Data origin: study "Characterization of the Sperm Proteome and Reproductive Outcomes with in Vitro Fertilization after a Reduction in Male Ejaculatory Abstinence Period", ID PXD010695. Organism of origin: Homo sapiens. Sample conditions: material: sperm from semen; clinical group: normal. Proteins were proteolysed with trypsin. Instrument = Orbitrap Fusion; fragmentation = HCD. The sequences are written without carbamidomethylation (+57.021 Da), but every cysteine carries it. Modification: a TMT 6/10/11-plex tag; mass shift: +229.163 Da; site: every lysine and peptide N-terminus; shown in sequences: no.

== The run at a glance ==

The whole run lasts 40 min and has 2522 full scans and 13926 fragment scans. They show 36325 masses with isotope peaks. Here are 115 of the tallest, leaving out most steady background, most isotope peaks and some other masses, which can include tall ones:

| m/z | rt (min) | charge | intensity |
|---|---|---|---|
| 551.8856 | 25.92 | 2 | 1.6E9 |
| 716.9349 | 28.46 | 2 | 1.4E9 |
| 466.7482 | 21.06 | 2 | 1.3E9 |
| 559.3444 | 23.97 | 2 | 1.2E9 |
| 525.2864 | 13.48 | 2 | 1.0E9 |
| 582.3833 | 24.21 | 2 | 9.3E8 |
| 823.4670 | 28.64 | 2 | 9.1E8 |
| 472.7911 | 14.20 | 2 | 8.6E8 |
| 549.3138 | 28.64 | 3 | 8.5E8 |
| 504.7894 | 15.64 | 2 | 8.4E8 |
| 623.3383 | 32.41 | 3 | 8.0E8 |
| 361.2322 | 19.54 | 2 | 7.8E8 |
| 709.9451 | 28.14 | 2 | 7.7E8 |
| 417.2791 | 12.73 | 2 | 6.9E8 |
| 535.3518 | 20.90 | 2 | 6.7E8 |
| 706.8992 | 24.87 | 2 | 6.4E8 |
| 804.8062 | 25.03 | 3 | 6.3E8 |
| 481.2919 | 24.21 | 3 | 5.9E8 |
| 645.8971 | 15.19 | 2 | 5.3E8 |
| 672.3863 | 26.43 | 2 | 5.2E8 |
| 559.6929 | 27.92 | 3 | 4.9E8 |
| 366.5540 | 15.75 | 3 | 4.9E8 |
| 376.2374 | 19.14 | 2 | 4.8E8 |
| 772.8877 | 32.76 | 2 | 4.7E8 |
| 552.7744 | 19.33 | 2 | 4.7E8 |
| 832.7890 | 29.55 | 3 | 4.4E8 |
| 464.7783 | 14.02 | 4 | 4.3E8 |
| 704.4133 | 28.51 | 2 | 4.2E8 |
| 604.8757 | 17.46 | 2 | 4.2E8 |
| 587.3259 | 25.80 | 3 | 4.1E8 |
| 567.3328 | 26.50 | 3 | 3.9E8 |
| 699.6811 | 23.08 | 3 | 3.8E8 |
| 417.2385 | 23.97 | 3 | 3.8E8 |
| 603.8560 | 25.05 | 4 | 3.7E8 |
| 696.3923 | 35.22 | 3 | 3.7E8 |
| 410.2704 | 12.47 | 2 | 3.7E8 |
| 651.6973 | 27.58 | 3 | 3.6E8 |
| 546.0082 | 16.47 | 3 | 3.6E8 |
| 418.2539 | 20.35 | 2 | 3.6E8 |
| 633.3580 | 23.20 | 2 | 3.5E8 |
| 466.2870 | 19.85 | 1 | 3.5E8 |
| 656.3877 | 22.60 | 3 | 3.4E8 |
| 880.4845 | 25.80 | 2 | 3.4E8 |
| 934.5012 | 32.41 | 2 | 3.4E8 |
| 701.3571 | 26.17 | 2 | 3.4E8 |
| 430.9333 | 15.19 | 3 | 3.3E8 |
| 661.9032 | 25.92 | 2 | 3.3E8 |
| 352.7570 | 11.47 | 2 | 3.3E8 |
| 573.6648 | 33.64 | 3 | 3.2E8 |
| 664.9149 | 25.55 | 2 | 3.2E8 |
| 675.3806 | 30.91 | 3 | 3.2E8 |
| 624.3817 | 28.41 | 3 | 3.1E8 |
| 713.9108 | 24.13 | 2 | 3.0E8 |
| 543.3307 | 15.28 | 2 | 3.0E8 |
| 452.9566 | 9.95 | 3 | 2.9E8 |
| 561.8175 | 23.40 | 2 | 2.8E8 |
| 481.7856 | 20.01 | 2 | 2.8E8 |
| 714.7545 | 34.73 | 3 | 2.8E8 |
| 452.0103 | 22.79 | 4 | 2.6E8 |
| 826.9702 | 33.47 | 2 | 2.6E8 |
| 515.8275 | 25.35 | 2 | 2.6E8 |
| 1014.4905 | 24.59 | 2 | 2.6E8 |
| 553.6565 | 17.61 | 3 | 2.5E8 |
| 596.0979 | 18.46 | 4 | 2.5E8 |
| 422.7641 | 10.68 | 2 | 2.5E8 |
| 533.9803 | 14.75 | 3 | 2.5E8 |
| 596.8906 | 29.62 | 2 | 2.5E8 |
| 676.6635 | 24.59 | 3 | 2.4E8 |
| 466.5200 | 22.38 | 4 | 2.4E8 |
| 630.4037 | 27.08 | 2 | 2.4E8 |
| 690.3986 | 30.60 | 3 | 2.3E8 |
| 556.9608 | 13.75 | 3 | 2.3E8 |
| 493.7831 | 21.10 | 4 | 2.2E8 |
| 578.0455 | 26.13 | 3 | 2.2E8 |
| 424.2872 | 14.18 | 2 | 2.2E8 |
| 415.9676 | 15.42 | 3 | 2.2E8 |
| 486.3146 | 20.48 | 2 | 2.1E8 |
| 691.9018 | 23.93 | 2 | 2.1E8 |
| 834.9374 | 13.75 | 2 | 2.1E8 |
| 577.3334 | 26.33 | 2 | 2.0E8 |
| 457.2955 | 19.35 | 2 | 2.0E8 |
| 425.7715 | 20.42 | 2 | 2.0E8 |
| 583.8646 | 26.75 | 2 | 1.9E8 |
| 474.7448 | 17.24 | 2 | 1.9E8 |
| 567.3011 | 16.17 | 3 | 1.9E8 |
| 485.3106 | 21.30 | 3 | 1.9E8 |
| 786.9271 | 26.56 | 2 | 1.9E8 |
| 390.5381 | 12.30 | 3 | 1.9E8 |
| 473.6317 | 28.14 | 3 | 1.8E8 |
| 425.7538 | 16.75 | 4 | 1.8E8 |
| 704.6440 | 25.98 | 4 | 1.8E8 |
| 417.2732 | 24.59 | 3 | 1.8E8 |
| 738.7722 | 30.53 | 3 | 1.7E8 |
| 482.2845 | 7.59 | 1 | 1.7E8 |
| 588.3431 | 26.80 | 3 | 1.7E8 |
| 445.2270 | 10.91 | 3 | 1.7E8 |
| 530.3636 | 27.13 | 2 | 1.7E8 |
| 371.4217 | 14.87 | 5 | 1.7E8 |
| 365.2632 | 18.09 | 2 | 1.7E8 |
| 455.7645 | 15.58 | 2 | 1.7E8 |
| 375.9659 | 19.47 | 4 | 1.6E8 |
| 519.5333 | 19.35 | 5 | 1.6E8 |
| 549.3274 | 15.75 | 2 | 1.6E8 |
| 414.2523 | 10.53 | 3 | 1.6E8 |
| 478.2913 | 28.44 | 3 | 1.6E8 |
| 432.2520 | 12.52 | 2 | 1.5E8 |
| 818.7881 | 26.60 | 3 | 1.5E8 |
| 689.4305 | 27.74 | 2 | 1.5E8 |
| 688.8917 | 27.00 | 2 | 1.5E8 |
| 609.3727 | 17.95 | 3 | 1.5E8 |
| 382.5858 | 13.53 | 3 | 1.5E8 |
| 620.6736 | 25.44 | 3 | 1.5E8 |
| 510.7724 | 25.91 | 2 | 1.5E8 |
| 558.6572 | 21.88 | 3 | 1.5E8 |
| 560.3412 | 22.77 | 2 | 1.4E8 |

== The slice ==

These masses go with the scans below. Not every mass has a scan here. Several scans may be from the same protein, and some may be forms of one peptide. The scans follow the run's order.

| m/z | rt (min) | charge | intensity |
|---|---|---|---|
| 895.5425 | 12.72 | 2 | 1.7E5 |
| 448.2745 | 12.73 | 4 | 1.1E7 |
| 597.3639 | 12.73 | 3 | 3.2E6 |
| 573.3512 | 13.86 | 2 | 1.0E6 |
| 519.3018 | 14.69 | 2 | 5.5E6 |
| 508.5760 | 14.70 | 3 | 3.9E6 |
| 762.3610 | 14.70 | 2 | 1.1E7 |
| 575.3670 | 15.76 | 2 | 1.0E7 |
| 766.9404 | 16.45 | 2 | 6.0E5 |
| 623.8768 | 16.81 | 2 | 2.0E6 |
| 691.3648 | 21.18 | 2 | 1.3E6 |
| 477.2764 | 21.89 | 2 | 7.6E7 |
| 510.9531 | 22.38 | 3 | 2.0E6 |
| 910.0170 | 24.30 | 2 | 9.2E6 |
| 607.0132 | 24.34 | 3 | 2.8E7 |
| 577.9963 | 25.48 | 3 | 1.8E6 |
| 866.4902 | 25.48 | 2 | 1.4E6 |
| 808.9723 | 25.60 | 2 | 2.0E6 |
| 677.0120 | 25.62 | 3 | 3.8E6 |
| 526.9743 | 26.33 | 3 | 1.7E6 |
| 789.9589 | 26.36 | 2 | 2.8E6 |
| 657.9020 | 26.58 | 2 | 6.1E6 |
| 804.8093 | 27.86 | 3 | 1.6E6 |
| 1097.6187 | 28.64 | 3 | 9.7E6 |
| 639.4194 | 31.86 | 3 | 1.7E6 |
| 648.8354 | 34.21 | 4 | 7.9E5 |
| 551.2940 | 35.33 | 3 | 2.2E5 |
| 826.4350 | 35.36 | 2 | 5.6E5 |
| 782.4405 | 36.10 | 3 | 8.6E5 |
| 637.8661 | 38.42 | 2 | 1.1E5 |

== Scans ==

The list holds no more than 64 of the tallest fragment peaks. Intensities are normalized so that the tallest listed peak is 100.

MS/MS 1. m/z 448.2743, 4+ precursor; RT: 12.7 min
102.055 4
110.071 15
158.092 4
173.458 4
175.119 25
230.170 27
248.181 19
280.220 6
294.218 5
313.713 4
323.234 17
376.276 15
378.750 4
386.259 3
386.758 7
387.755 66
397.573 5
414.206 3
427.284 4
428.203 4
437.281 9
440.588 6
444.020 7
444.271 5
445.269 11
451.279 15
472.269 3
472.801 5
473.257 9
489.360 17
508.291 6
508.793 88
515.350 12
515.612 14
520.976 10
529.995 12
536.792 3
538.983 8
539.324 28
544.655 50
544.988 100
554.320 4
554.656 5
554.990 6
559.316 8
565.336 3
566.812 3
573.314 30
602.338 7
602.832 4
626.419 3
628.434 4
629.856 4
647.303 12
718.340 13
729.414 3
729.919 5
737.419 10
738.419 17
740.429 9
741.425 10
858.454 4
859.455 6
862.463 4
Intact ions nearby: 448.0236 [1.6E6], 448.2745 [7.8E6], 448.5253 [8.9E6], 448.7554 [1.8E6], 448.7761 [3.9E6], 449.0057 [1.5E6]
Assignments: 175.119 is y1+ +R, 323.234 is y3++ +LK, 387.755 is y4++ +E, 445.269 is y5++ +D, 566.812 is y7++ +NE, 294.218 is b1++ +K, 386.758 is b3++ +AN, 451.279 is b4++ +E, 508.793 is b5++ +D, 573.314 is b6++ +E, 629.856 is b7++ +L, 539.324 is b8+++ +K, 158.092 is y1-NH3+, 515.350 is y2-NH3+, 628.434 is y3-NH3+, 378.750 is y4-H2O++, 444.020 is p-NH3++++, 102.055 is imm(E), 230.170 is intact tag, 444.271 is p-NH3++++ M+1
Match: KANEDELKR
Match probability: 99%

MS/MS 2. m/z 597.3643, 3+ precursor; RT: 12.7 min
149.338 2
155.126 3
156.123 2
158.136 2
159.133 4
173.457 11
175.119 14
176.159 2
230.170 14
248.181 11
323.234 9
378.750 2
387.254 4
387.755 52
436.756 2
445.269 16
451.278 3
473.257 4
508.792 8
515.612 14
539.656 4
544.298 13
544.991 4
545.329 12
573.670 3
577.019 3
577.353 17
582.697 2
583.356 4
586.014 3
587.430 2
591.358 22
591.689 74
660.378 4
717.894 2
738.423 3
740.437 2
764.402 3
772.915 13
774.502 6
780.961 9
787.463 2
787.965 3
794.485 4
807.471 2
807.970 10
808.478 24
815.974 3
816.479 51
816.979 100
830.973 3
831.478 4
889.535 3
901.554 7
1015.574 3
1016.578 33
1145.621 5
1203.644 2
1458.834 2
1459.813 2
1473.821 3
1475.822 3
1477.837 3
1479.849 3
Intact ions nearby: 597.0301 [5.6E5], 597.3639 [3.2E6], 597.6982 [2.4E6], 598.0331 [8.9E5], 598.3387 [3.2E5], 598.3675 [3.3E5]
Same neutral mass as scan 1, in a different charge state and at about the same time. Shared peaks include that scan's b4++, b5++, y1+, y3++, y4++ and y5++.
Assignments: 175.119 is y1+ +R, 323.234 is y3++ +LK, 774.502 is y4+ +E, 387.755 is y4++, 889.535 is y5+ +D, 445.269 is y5++, 1203.644 is y8+ +ANE, 587.430 is b1+ +K, 901.554 is b4+ +ANE, 451.278 is b4++, 1016.578 is b5+ +D, 508.792 is b5++, 1145.621 is b6+ +E, 808.478 is b8++ +LK, 378.750 is y4-H2O++, 436.756 is y5-NH3++, 591.358 is p-H2O+++, 591.689 is p-NH3+++, 230.170 is intact tag
Match: KANEDELKR
Match probability: 98%

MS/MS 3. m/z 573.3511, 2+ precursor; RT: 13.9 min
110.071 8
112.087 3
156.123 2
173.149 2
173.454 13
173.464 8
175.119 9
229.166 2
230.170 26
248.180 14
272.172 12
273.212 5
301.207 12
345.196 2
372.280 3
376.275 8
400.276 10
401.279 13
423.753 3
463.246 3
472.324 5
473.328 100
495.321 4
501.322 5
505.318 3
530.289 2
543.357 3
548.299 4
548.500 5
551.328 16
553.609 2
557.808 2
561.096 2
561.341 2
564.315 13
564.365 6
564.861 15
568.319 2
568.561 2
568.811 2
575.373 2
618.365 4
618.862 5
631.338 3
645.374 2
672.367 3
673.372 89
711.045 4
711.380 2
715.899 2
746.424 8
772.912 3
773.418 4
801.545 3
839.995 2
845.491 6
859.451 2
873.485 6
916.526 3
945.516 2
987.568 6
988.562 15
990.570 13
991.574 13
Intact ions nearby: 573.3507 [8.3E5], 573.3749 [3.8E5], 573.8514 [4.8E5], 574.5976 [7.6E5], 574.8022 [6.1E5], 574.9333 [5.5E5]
Assignments: 376.275 is y1+ +K, 473.328 is y2+ +P, 645.374 is y4+ +GD, 746.424 is y5+ +T, 845.491 is y6+ +V, 301.207 is b1+ +A, 400.276 is b2+ +V, 501.322 is b3+ +T, 673.372 is b5+ +GD, 273.212 is a1+, 372.280 is a2+, 230.170 is intact tag
Match: AVTGDPK
Match probability: 95%

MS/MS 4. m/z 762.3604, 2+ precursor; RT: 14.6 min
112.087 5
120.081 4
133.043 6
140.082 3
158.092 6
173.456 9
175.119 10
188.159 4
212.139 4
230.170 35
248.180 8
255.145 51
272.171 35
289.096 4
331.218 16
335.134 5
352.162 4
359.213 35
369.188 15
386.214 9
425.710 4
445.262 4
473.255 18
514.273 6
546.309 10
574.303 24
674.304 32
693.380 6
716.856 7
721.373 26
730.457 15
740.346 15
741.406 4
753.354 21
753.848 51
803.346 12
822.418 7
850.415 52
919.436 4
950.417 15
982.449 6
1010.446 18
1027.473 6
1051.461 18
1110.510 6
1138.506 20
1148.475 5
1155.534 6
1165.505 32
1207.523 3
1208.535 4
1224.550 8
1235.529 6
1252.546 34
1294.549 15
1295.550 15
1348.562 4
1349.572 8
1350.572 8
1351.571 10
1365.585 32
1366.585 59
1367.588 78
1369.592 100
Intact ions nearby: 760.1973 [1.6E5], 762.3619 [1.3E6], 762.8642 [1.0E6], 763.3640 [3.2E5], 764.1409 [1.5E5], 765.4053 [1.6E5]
Assignments: 175.119 is y1+ +R, 272.171 is y2+ +P, 386.214 is y3+ +N, 514.273 is y4+ +Q, 674.304 is y5+ +C, 803.346 is y6+ +E, 950.417 is y7+ +F, 1051.461 is y8+ +T, 1165.505 is y9+ +N, 359.213 is b1+ +E, 473.255 is b2+ +N, 574.303 is b3+ +T, 721.373 is b4+ +F, 850.415 is b5+ +E, 1010.446 is b6+ +C, 1138.506 is b7+ +Q, 1252.546 is b8+ +N, 158.092 is y1-NH3+, 255.145 is y2-NH3+, 369.188 is y3-NH3+, 1148.475 is y9-NH3+, 1235.529 is b8-NH3+, 331.218 is a1+, 445.262 is a2+, 546.309 is a3+, 693.380 is a4+, 822.418 is a5+, 982.449 is a6+, 1110.510 is a7+, 1224.550 is a8+, 753.354 is p-H2O++, 753.848 is p-NH3++, 289.096 is int(CQ), 112.087 is imm(R-NH3), 120.081 is imm(F), 133.043 is imm(C(cam)), 230.170 is intact tag
Match: ENTFECQNPR
Match probability: 99%

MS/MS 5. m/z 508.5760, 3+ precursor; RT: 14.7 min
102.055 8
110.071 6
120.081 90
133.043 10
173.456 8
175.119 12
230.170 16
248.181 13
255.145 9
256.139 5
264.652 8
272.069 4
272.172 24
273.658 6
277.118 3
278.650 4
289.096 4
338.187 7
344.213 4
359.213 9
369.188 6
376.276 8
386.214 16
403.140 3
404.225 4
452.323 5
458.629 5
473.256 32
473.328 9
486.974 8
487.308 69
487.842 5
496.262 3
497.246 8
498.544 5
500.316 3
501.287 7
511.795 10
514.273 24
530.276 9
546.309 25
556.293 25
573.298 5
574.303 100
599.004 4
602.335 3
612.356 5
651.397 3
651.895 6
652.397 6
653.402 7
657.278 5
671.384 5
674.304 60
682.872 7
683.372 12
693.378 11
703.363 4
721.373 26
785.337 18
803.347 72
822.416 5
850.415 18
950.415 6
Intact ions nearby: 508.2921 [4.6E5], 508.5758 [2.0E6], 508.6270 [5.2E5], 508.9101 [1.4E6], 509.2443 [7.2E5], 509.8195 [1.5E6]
The same neutral mass as scan 4, in a different charge state and at about the same time. Shared peaks include that scan's b5+, y1+, y2+, y3+, y4+, y5+, y6+ and y7+.
Assignments: 175.119 is y1+ +R, 272.172 is y2+ +P, 386.214 is y3+ +N, 514.273 is y4+ +Q, 674.304 is y5+ +C, 803.347 is y6+ +E, 950.415 is y7+ +F, 359.213 is b1+ +E, 473.256 is b2+ +N, 574.303 is b3+ +T, 721.373 is b4+ +F, 850.415 is b5+ +E, 255.145 is y2-NH3+, 369.188 is y3-NH3+, 496.262 is y4-H2O+, 497.246 is y4-NH3+, 657.278 is y5-NH3+, 785.337 is y6-H2O+, 556.293 is b3-H2O+, 703.363 is b4-H2O+, 546.309 is a3+, 693.378 is a4+, 822.416 is a5+, 277.118 is int(FE), 289.096 is int(CQ), 403.140 is int(CQN), 102.055 is imm(E), 120.081 is imm(F), 133.043 is imm(C(cam)), 230.170 is intact tag
Match: ENTFECQNPR
Match probability: 99%

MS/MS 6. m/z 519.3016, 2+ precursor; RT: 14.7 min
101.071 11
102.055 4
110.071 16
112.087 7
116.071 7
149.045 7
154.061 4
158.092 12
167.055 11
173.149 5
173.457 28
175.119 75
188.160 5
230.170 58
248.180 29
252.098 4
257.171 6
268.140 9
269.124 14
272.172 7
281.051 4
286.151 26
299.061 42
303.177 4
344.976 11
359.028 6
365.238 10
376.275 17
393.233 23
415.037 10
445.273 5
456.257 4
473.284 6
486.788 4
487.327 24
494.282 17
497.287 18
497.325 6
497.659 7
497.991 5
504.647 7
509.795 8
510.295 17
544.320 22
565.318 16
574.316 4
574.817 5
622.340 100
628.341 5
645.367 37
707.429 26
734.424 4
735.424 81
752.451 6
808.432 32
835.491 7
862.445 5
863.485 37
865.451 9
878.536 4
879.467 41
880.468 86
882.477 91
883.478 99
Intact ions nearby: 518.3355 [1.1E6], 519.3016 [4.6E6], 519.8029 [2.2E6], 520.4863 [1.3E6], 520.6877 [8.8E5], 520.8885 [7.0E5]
Assignments: 175.119 is y1+ +R, 303.177 is y2+ +Q, 473.284 is y4+ +GI, 544.320 is y5+ +A, 645.367 is y6+ +T, 393.233 is b1+ +Y, 494.282 is b2+ +T, 565.318 is b3+ +A, 622.340 is b4+ +G, 735.424 is b5+ +I, 863.485 is b6+ +Q, 158.092 is y1-NH3+, 286.151 is y2-NH3+, 456.257 is y4-NH3+, 628.341 is y6-NH3+, 365.238 is a1+, 707.429 is a5+, 835.491 is a6+, 510.295 is p-H2O++, 101.071 is imm(Q), 112.087 is imm(R-NH3), 230.170 is intact tag
Match: YTAGIQR
Match probability: 99%

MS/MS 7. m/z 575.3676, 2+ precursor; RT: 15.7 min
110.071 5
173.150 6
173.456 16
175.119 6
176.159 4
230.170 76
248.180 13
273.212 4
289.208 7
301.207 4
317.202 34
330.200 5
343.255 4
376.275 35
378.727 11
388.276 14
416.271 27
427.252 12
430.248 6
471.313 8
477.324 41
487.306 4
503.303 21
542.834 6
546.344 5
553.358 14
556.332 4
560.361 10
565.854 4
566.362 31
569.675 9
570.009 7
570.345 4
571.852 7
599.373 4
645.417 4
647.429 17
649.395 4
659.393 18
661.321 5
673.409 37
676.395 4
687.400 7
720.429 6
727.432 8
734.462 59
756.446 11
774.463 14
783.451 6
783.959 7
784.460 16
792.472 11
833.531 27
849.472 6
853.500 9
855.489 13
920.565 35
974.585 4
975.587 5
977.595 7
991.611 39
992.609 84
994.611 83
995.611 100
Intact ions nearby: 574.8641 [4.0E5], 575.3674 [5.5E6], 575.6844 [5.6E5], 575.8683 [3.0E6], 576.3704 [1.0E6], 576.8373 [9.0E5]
Assignments: 376.275 is y1+ +K, 477.324 is y2+ +T, 647.429 is y4+ +AV, 734.462 is y5+ +S, 833.531 is y6+ +V, 317.202 is b1+ +S, 416.271 is b2+ +V, 503.303 is b3+ +S, 673.409 is b5+ +AV, 774.463 is b6+ +T, 556.332 is b4-H2O+, 756.446 is b6-H2O+, 289.208 is a1+, 388.276 is a2+, 645.417 is a5+, 566.362 is p-H2O++, 230.170 is intact tag
Match: SVSAVTK
Match probability: 95%

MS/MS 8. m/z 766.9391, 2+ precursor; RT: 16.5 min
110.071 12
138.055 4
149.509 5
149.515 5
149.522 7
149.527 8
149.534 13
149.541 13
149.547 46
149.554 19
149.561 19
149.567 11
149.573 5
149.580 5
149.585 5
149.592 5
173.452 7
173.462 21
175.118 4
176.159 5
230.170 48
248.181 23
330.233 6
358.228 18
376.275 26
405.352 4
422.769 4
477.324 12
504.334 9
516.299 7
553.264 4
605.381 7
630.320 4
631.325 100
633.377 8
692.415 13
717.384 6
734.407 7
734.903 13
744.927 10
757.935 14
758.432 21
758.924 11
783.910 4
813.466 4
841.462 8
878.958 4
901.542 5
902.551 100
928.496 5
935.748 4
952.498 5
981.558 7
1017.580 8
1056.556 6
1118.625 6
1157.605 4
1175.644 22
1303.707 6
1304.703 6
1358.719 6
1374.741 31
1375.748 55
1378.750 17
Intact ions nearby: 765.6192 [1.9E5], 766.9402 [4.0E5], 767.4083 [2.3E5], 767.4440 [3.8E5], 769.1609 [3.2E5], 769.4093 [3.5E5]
Assignments: 376.275 is y1+ +K, 477.324 is y2+ +T, 605.381 is y3+ +Q, 692.415 is y4+ +S, 902.551 is y6+ +PI, 1017.580 is y7+ +D, 1118.625 is y8+ +T, 1175.644 is y9+ +G, 358.228 is b1+ +Q, 516.299 is b3+ +GT, 631.325 is b4+ +D, 841.462 is b6+ +PI, 928.496 is b7+ +S, 1056.556 is b8+ +Q, 1157.605 is b9+ +T, 330.233 is a1+, 813.466 is a6+, 757.935 is p-H2O++, 758.432 is p-NH3++, 230.170 is intact tag
Match: QGTDPISQTK
Match probability: 99%

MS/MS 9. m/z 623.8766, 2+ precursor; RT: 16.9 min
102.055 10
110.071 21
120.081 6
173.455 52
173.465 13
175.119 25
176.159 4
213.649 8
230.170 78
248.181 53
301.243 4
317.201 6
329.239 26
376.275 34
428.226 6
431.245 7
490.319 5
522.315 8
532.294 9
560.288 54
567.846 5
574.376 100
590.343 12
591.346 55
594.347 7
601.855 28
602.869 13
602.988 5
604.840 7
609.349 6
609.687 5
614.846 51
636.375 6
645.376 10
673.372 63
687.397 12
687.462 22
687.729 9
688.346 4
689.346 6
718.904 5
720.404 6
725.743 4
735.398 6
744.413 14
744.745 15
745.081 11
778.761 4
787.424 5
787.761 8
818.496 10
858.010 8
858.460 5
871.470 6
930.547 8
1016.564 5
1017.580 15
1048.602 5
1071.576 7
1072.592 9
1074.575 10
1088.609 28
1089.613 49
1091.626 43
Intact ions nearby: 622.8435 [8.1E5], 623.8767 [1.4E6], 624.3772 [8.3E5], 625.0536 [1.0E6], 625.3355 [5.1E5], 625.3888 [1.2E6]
Assignments: 376.275 is y1+ +K, 574.376 is y3+ +PT, 687.462 is y4+ +I, 930.547 is y6+ +NE, 317.201 is b1+ +S, 431.245 is b2+ +N, 560.288 is b3+ +E, 673.372 is b4+ +I, 871.470 is b6+ +PT, 532.294 is a3+, 645.376 is a4+, 102.055 is imm(E), 230.170 is intact tag
Match: SNEIPTK
Match probability: 98%

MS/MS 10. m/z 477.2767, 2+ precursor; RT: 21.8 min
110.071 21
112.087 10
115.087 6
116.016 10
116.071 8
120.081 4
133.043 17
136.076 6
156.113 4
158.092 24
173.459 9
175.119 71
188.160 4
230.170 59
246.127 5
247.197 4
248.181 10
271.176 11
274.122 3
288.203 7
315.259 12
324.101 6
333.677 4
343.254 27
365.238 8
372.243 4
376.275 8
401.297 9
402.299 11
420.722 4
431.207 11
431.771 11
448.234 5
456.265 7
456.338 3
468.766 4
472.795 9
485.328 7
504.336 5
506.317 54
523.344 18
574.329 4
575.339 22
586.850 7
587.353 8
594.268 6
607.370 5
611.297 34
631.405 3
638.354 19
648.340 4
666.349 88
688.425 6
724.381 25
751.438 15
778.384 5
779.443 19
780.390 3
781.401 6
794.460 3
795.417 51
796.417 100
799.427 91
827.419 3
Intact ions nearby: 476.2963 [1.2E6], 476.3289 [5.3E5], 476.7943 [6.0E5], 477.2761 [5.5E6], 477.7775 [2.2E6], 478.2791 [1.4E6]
Assignments: none made
Match: unknown

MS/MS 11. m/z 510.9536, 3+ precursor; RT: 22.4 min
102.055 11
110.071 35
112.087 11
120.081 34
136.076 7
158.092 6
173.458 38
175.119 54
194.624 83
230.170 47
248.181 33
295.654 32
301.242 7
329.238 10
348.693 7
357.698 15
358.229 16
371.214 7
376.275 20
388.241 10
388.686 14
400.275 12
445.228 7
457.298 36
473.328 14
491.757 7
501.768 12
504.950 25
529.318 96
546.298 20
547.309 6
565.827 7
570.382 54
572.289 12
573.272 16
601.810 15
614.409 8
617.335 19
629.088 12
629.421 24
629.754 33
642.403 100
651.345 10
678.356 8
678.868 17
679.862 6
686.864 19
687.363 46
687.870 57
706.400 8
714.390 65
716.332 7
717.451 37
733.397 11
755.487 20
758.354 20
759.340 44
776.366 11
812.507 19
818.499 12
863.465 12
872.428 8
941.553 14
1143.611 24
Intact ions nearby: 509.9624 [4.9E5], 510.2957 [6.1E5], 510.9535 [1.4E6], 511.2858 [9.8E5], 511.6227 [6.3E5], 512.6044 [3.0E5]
Assignments: 175.119 is y1+ +R, 388.241 is y3+ +GR, 194.624 is y3++, 295.654 is y5++ +SD, 776.366 is y7+ +GE, 388.686 is y7++, 445.228 is y8++ +L, 501.768 is y9++ +L, 601.810 is y11++ +AE, 329.238 is b1+ +V, 400.275 is b2+ +A, 529.318 is b3+ +E, 642.403 is b4+ +L, 755.487 is b5+ +L, 812.507 is b6+ +G, 941.553 is b7+ +E, 1143.611 is b9+ +SD, 678.868 is b11++ +GR, 158.092 is y1-NH3+, 371.214 is y3-NH3+, 572.289 is y5-H2O+, 573.272 is y5-NH3+, 758.354 is y7-H2O+, 759.340 is y7-NH3+, 872.428 is y8-NH3+, 301.242 is a1+, 614.409 is a4+, 504.950 is p-H2O+++, 102.055 is imm(E), 112.087 is imm(R-NH3), 230.170 is intact tag
Match: VAELLGESDGRR
Match probability: 99%

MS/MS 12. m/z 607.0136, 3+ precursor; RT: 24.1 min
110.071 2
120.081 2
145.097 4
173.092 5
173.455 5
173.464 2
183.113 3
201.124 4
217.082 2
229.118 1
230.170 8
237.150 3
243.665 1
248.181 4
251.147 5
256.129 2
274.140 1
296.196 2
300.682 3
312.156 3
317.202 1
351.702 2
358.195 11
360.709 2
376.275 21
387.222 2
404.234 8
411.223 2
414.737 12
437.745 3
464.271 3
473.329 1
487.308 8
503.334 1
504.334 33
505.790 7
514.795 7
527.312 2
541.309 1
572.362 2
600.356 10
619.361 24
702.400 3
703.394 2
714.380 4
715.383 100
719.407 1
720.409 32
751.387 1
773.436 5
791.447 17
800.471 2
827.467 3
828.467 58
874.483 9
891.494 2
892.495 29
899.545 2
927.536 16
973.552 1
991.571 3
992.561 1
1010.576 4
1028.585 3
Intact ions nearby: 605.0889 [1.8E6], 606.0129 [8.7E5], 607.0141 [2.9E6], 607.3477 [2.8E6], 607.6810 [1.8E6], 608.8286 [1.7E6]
Assignments: 376.275 is y1+ +K, 504.334 is y2+ +Q, 619.361 is y3+ +D, 720.409 is y4+ +T, 360.709 is y4++, 791.447 is y5+ +A, 892.495 is y6+ +T, 991.571 is y7+ +V, 317.202 is b1+ +S, 404.234 is b2+ +S, 600.356 is b4+ +PV, 715.383 is b5+ +D, 828.467 is b6+ +L, 927.536 is b7+ +V, 1028.585 is b8+ +T, 487.308 is y2-NH3+, 702.400 is y4-H2O+, 351.702 is y4-H2O++, 773.436 is y5-H2O+, 387.222 is y5-H2O++, 874.483 is y6-H2O+, 437.745 is y6-H2O++, 973.552 is y7-H2O+, 1010.576 is b8-H2O+, 572.362 is a4+, 800.471 is a6+, 899.545 is a7+, 145.097 is int(TA-CO), 173.092 is int(TA), 183.113 is int(VT-H2O), 201.124 is int(VT), 217.082 is int(TD), 229.118 is int(DL), 256.129 is int(TAT-H2O), 274.140 is int(TAT), 312.156 is int(PVD), 230.170 is intact tag
Match: SSPVDLVTATDQK
Match probability: 99%

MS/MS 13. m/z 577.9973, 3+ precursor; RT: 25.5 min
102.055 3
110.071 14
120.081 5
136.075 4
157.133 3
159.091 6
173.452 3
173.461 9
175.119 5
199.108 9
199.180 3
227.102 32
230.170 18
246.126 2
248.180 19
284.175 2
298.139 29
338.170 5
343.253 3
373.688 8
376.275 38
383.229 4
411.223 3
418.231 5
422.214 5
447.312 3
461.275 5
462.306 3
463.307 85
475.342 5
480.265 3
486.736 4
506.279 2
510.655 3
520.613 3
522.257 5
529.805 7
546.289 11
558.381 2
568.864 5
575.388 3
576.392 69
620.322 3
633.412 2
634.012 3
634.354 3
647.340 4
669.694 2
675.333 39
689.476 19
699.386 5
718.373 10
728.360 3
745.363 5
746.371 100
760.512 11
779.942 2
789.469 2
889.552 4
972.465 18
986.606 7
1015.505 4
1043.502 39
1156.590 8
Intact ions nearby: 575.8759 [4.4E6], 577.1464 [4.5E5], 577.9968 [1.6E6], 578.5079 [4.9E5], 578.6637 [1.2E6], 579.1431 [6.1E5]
Assignments: 376.275 is y1+ +K, 463.307 is y2+ +S, 576.392 is y3+ +L, 689.476 is y4+ +I, 760.512 is y5+ +A, 889.552 is y6+ +E, 986.606 is y7+ +P, 418.231 is b2+ +GM, 546.289 is b3+ +Q, 675.333 is b4+ +E, 746.371 is b5+ +A, 972.465 is b7+ +PE, 1043.502 is b8+ +A, 1156.590 is b9+ +I, 558.381 is y3-H2O+, 728.360 is b5-H2O+, 647.340 is a4+, 718.373 is a5+, 1015.505 is a8+, 199.108 is int(PE-CO), 227.102 is int(PE), 298.139 is int(EAP), 411.223 is int(PEAI), 102.055 is imm(E), 230.170 is intact tag
Match: GMQEAPEAILSK
Match probability: 99%

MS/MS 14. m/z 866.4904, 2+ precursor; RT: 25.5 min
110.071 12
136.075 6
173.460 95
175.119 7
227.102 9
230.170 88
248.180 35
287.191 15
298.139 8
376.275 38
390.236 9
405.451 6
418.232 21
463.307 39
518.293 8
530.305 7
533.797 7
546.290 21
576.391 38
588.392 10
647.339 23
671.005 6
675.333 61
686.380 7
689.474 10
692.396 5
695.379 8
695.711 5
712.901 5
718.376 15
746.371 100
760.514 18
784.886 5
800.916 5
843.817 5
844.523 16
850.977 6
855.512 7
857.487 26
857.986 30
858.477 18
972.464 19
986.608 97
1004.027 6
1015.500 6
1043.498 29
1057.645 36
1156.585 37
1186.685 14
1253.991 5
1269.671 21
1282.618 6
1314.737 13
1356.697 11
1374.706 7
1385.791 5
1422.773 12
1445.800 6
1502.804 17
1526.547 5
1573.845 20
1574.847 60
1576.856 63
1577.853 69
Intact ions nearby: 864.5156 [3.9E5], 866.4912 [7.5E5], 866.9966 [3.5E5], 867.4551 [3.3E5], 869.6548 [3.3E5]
The same neutral mass as scan 13, in a different charge state and at about the same time. Shared peaks include scan 13's b8+, b9+, y1+, y2+, y3+, y4+, y5+ and y7+.
Assignments: 376.275 is y1+ +K, 463.307 is y2+ +S, 576.391 is y3+ +L, 689.474 is y4+ +I, 760.514 is y5+ +A, 986.608 is y7+ +PE, 1057.645 is y8+ +A, 1186.685 is y9+ +E, 1314.737 is y10+ +Q, 287.191 is b1+ +G, 418.232 is b2+ +M, 546.290 is b3+ +Q, 675.333 is b4+ +E, 746.371 is b5+ +A, 972.464 is b7+ +PE, 1043.498 is b8+ +A, 1156.585 is b9+ +I, 1269.671 is b10+ +L, 1356.697 is b11+ +S, 390.236 is a2+, 518.293 is a3+, 647.339 is a4+, 718.376 is a5+, 857.487 is p-H2O++, 227.102 is int(PE), 298.139 is int(EAP), 230.170 is intact tag, 857.986 is p-H2O++ M+1
Match: GMQEAPEAILSK
Match probability: 99%

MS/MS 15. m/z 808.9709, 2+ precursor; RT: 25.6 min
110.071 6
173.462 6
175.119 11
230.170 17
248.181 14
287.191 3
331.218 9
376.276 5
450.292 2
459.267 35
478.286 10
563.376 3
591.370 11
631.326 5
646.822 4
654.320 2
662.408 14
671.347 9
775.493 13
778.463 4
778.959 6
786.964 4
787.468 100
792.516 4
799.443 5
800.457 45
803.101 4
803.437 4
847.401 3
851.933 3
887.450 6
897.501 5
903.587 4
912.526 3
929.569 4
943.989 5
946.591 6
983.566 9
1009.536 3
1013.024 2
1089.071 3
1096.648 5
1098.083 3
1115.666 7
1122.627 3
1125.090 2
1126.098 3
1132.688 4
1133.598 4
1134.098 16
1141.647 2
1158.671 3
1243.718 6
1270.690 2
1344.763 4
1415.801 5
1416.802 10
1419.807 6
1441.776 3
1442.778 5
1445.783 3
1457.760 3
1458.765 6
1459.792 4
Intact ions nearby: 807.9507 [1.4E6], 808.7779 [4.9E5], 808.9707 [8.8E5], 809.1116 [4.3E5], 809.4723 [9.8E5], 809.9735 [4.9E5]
Assignments: none made
Match: unidentified

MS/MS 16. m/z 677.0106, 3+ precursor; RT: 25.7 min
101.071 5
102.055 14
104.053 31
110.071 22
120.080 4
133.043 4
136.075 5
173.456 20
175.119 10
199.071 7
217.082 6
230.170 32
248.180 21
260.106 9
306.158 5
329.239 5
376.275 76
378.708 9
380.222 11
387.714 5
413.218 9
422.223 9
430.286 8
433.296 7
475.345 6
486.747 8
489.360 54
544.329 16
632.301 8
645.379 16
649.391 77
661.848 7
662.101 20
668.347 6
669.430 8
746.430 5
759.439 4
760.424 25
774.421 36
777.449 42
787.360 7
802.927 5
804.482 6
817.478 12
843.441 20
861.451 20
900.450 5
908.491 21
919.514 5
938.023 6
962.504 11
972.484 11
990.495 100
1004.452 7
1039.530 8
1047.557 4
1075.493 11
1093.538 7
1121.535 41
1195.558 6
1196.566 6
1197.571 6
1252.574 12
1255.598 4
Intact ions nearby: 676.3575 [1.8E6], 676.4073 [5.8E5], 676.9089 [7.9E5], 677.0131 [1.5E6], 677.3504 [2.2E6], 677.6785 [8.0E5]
Assignments: 376.275 is y1+ +K, 489.360 is y2+ +L, 649.391 is y3+ +C, 777.449 is y4+ +Q, 908.491 is y5+ +M, 1039.530 is y6+ +M, 1255.598 is y8+ +SE, 430.286 is b2+ +TV, 544.329 is b3+ +N, 645.379 is b4+ +T, 774.421 is b5+ +E, 861.451 is b6+ +S, 990.495 is b7+ +E, 1121.535 is b8+ +M, 1252.574 is b9+ +M, 759.439 is y4-H2O+, 760.424 is y4-NH3+, 843.441 is b6-H2O+, 972.484 is b7-H2O+, 746.430 is a5+, 962.504 is a7+, 1093.538 is a8+, 199.071 is int(ES-H2O), 217.082 is int(ES), 260.106 is int(MQ), 101.071 is imm(Q), 102.055 is imm(E), 104.053 is imm(M), 133.043 is imm(C(cam)), 230.170 is intact tag
Match: TVNTESEMMQCLK
Match probability: 98%

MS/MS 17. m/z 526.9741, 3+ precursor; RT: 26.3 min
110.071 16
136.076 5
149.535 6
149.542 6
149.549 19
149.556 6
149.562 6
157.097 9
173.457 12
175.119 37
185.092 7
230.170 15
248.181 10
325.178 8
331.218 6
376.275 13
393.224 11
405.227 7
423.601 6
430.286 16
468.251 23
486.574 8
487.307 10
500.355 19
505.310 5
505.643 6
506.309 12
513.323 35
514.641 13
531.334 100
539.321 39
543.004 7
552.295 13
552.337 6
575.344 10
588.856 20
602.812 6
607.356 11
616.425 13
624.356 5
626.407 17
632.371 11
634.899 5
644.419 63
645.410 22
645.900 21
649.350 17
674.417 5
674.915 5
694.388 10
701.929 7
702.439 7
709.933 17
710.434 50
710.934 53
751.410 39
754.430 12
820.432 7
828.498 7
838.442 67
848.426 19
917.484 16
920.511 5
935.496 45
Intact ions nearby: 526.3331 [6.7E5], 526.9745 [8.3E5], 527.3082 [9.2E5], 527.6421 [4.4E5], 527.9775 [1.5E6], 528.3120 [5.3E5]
Assignments: 175.119 is y1+ +R, 393.224 is y3+ +AF, 506.309 is y4+ +L, 607.356 is y5+ +T, 694.388 is y6+ +S, 751.410 is y7+ +G, 838.442 is y8+ +S, 935.496 is y9+ +P, 468.251 is y9++, 331.218 is b1+ +T, 430.286 is b2+ +V, 531.334 is b3+ +T, 644.419 is b4+ +I, 828.498 is b6+ +PS, 820.432 is y8-H2O+, 917.484 is y9-H2O+, 513.323 is b3-H2O+, 626.407 is b4-H2O+, 616.425 is a4+, 157.097 is int(PS-CO), 185.092 is int(PS), 230.170 is intact tag
Match: TVTIPSGSTLAFR
Match probability: 99%

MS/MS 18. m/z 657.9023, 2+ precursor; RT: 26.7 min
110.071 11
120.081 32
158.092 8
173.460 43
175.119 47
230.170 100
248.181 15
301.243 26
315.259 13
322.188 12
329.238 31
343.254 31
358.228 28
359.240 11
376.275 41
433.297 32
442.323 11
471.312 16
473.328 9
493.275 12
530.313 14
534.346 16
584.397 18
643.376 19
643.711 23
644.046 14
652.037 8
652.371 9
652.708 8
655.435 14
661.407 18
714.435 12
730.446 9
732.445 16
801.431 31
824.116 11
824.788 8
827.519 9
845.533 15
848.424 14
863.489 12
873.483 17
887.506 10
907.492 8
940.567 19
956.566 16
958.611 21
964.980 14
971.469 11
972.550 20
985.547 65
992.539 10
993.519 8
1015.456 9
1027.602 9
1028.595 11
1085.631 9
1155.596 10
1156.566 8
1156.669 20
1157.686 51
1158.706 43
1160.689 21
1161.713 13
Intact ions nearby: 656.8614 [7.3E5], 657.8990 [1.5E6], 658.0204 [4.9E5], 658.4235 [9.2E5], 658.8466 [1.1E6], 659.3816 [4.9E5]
Assignments: 175.119 is y1+ +R, 359.240 is y3+ +AL, 873.483 is y8+, 972.550 is y9+ +V, 343.254 is b1+ +L, 442.323 is b2+ +V, 714.435 is b5+ +SQG, 827.519 is b6+ +L, 956.566 is b7+ +E, 1027.602 is b8+ +A, 158.092 is y1-NH3+, 315.259 is a1+, 230.170 is intact tag
Match: LVSQGLEALR
Match probability: 99%

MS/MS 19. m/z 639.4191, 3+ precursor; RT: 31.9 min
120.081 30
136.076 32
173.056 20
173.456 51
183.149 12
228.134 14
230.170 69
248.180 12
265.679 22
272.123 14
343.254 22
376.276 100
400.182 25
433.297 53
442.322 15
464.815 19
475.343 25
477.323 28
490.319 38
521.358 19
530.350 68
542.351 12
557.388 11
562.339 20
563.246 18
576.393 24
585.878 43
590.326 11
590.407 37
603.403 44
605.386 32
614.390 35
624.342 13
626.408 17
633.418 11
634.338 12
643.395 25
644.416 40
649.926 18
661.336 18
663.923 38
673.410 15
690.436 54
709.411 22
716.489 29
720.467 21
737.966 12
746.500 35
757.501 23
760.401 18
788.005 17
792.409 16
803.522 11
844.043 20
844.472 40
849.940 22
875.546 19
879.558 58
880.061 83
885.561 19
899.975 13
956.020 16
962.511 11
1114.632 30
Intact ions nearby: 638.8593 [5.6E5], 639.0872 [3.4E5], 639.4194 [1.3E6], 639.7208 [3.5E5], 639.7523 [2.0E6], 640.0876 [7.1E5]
Assignments: 376.276 is y1+ +K, 477.323 is y2+ +T, 590.407 is y3+ +I, 746.500 is y5+ +GV, 875.546 is y6+ +E, 737.966 is y9++ +KEL, 343.254 is b1+ +L, 442.322 is b2+ +V, 464.815 is b4++ +KE, 521.358 is b5++ +L, 585.878 is b6++ +E, 614.390 is b7++ +G, 663.923 is b8++ +V, 720.467 is b9++ +I, 605.386 is b7-H2O++, 633.418 is p-H2O+++, 230.170 is intact tag
Match: LVKELEGVITK
Match probability: 99%

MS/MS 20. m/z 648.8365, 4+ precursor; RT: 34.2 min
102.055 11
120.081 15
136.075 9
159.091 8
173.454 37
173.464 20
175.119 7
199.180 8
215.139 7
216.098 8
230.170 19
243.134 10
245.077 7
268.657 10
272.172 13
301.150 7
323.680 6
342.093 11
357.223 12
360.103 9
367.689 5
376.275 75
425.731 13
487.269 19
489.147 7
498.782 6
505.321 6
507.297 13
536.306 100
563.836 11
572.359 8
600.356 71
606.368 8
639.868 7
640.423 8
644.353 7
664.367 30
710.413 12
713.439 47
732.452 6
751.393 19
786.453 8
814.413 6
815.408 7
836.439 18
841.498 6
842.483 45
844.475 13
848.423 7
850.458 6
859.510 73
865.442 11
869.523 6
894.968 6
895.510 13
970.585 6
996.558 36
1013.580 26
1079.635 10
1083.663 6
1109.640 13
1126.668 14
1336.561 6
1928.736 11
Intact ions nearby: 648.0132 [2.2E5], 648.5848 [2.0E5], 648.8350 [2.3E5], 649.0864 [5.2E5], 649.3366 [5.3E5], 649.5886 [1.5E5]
Assignments: none made
Match: unassigned

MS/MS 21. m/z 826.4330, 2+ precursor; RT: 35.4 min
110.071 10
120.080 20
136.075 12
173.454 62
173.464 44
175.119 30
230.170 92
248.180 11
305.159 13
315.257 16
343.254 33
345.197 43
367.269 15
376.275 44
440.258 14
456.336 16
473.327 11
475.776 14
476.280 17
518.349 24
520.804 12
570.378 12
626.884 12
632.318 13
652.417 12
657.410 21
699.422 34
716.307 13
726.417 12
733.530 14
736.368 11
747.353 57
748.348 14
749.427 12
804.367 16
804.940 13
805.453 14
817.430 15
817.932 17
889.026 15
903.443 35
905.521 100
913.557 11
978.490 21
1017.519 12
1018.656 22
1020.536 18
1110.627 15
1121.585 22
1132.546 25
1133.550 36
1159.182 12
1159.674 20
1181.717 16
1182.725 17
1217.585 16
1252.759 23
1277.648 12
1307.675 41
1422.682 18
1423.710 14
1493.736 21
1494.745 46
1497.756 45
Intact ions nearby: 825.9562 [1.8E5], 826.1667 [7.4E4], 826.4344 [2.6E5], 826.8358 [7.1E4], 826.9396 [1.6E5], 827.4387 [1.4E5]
Assignments: 175.119 is y1+ +R, 749.427 is y6+, 905.521 is y8+ +GV, 1020.536 is y9+ +D, 1121.585 is y10+ +T, 1307.675 is y11+ +W, 345.197 is b1+ +D, 632.318 is b3+ +WT, 747.353 is b4+ +D, 804.367 is b5+ +G, 903.443 is b6+ +V, 1217.585 is b9+ +LSN, 305.159 is y2-NH3+, 817.430 is p-H2O++, 817.932 is p-NH3++, 120.080 is imm(F), 230.170 is intact tag
Match: DWTDGVLSNIFR
Match probability: 90%

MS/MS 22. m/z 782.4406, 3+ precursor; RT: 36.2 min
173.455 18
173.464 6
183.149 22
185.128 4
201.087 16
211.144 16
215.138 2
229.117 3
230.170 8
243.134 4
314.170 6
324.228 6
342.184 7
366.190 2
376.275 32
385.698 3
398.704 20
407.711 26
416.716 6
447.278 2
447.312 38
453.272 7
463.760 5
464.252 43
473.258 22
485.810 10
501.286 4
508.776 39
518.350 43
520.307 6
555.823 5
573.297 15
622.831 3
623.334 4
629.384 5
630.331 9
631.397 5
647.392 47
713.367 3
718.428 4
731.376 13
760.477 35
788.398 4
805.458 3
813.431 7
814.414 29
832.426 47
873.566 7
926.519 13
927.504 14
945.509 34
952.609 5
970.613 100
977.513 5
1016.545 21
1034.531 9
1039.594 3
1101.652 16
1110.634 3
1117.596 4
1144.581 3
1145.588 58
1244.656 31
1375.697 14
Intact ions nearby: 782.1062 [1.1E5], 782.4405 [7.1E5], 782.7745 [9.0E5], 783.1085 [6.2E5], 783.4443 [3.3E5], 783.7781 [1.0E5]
Assignments: 376.275 is y1+ +K, 447.312 is y2+ +A, 518.350 is y3+ +A, 647.392 is y4+ +E, 760.477 is y5+ +L, 873.566 is y6+ +I, 970.613 is y7+ +P, 485.810 is y7++, 1101.652 is y8+ +M, 501.286 is b3+ +AEA, 630.331 is b4+ +E, 731.376 is b5+ +T, 832.426 is b6+ +T, 945.509 is b7+ +L, 1016.545 is b8+ +A, 1145.588 is b9+ +E, 1244.656 is b10+ +V, 1375.697 is b11+ +M, 629.384 is y4-H2O+, 952.609 is y7-H2O+, 713.367 is b5-H2O+, 814.414 is b6-H2O+, 927.504 is b7-H2O+, 1117.596 is a9+, 183.149 is int(PI-CO), 185.128 is int(LA), 201.087 is int(EA), 211.144 is int(PI), 215.138 is int(TL), 229.117 is int(EV), 243.134 is int(LE), 314.170 is int(LAE), 324.228 is int(PIL), 342.184 is int(MPI), 453.272 is int(PILE), 230.170 is intact tag
Match: AEAETTLAEVMPILEAAK
Match probability: 99%

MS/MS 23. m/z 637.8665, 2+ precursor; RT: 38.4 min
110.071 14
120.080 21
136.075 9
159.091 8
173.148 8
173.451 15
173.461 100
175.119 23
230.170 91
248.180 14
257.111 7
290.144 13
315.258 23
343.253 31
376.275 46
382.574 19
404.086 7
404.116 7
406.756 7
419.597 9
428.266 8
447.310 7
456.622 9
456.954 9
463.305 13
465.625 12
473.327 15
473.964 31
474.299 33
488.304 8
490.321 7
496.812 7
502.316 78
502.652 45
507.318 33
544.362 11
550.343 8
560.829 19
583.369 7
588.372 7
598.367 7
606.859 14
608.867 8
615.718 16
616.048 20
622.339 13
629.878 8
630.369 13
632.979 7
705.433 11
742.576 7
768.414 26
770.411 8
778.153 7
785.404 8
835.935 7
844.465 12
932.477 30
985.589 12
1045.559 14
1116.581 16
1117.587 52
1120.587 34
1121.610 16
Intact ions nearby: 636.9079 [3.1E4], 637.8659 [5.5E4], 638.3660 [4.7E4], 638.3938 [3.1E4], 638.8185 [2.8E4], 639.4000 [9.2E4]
Assignments: none made
Match: unassigned

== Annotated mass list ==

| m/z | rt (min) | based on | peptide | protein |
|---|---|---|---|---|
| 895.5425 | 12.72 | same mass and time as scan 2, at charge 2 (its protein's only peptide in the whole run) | KANEDELKR | PSMD6 (rests on one peptide) |
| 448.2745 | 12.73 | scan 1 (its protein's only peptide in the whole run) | KANEDELKR | PSMD6 (rests on one peptide) |
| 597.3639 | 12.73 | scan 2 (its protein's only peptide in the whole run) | KANEDELKR | PSMD6 (rests on one peptide) |
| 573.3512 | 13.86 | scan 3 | AVTGDPK | DNAH10 |
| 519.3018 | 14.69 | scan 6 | YTAGIQR | DNAH10 |
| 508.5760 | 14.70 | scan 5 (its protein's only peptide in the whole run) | ENTFECQNPR | LY6K (rests on one peptide) |
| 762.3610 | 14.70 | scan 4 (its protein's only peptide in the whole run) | ENTFECQNPR | LY6K (rests on one peptide) |
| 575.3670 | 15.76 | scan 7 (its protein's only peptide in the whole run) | SVSAVTK | GLB1L (rests on one peptide) |
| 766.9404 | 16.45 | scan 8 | QGTDPISQTK | KLC4 |
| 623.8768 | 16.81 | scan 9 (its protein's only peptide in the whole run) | SNEIPTK | ERLEC1 (rests on one peptide) |
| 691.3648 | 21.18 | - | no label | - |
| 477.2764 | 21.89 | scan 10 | no label | - |
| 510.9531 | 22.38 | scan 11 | VAELLGESDGRR | KLC4 |
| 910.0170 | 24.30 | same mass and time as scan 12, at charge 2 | SSPVDLVTATDQK | IMPA1 |
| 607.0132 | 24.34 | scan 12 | SSPVDLVTATDQK | IMPA1 |
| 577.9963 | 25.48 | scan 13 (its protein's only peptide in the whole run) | GMQEAPEAILSK | PRL (rests on one peptide) |
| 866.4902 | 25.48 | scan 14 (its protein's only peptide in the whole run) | GMQEAPEAILSK | PRL (rests on one peptide) |
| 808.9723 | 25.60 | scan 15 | no label | - |
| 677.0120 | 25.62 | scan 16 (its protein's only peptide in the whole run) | TVNTESEMMQCLK | KIF21A (rests on one peptide) |
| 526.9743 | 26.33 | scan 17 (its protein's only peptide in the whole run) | TVTIPSGSTLAFR | GSDMD (rests on one peptide) |
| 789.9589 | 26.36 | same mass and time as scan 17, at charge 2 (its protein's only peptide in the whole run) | TVTIPSGSTLAFR | GSDMD (rests on one peptide) |
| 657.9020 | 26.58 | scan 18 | LVSQGLEALR | KLC4 |
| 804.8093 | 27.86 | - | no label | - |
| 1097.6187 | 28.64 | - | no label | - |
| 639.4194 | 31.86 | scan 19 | LVKELEGVITK | USO1 |
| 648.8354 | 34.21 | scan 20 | no label | - |
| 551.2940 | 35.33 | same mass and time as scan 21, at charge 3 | DWTDGVLSNIFR | DNAH10 |
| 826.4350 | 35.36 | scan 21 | DWTDGVLSNIFR | DNAH10 |
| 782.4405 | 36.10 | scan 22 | AEAETTLAEVMPILEAAK | DNAH10 |
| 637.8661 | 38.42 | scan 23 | no label | - |

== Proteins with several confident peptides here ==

- Scans 3, 6, 21 and 22: 4 peptides of Dynein axonemal heavy chain 10 (DNAH10, Q8IVF4). These scans cover residues 494-500, 704-710, 2162-2173 and 3122-3139 of its 4471 residues.
- Scans 8, 11 and 18: 3 peptides of Kinesin light chain 4 (KLC4, Q9NSK0). These scans cover residues 28-37 and 496-517 of its 619 residues.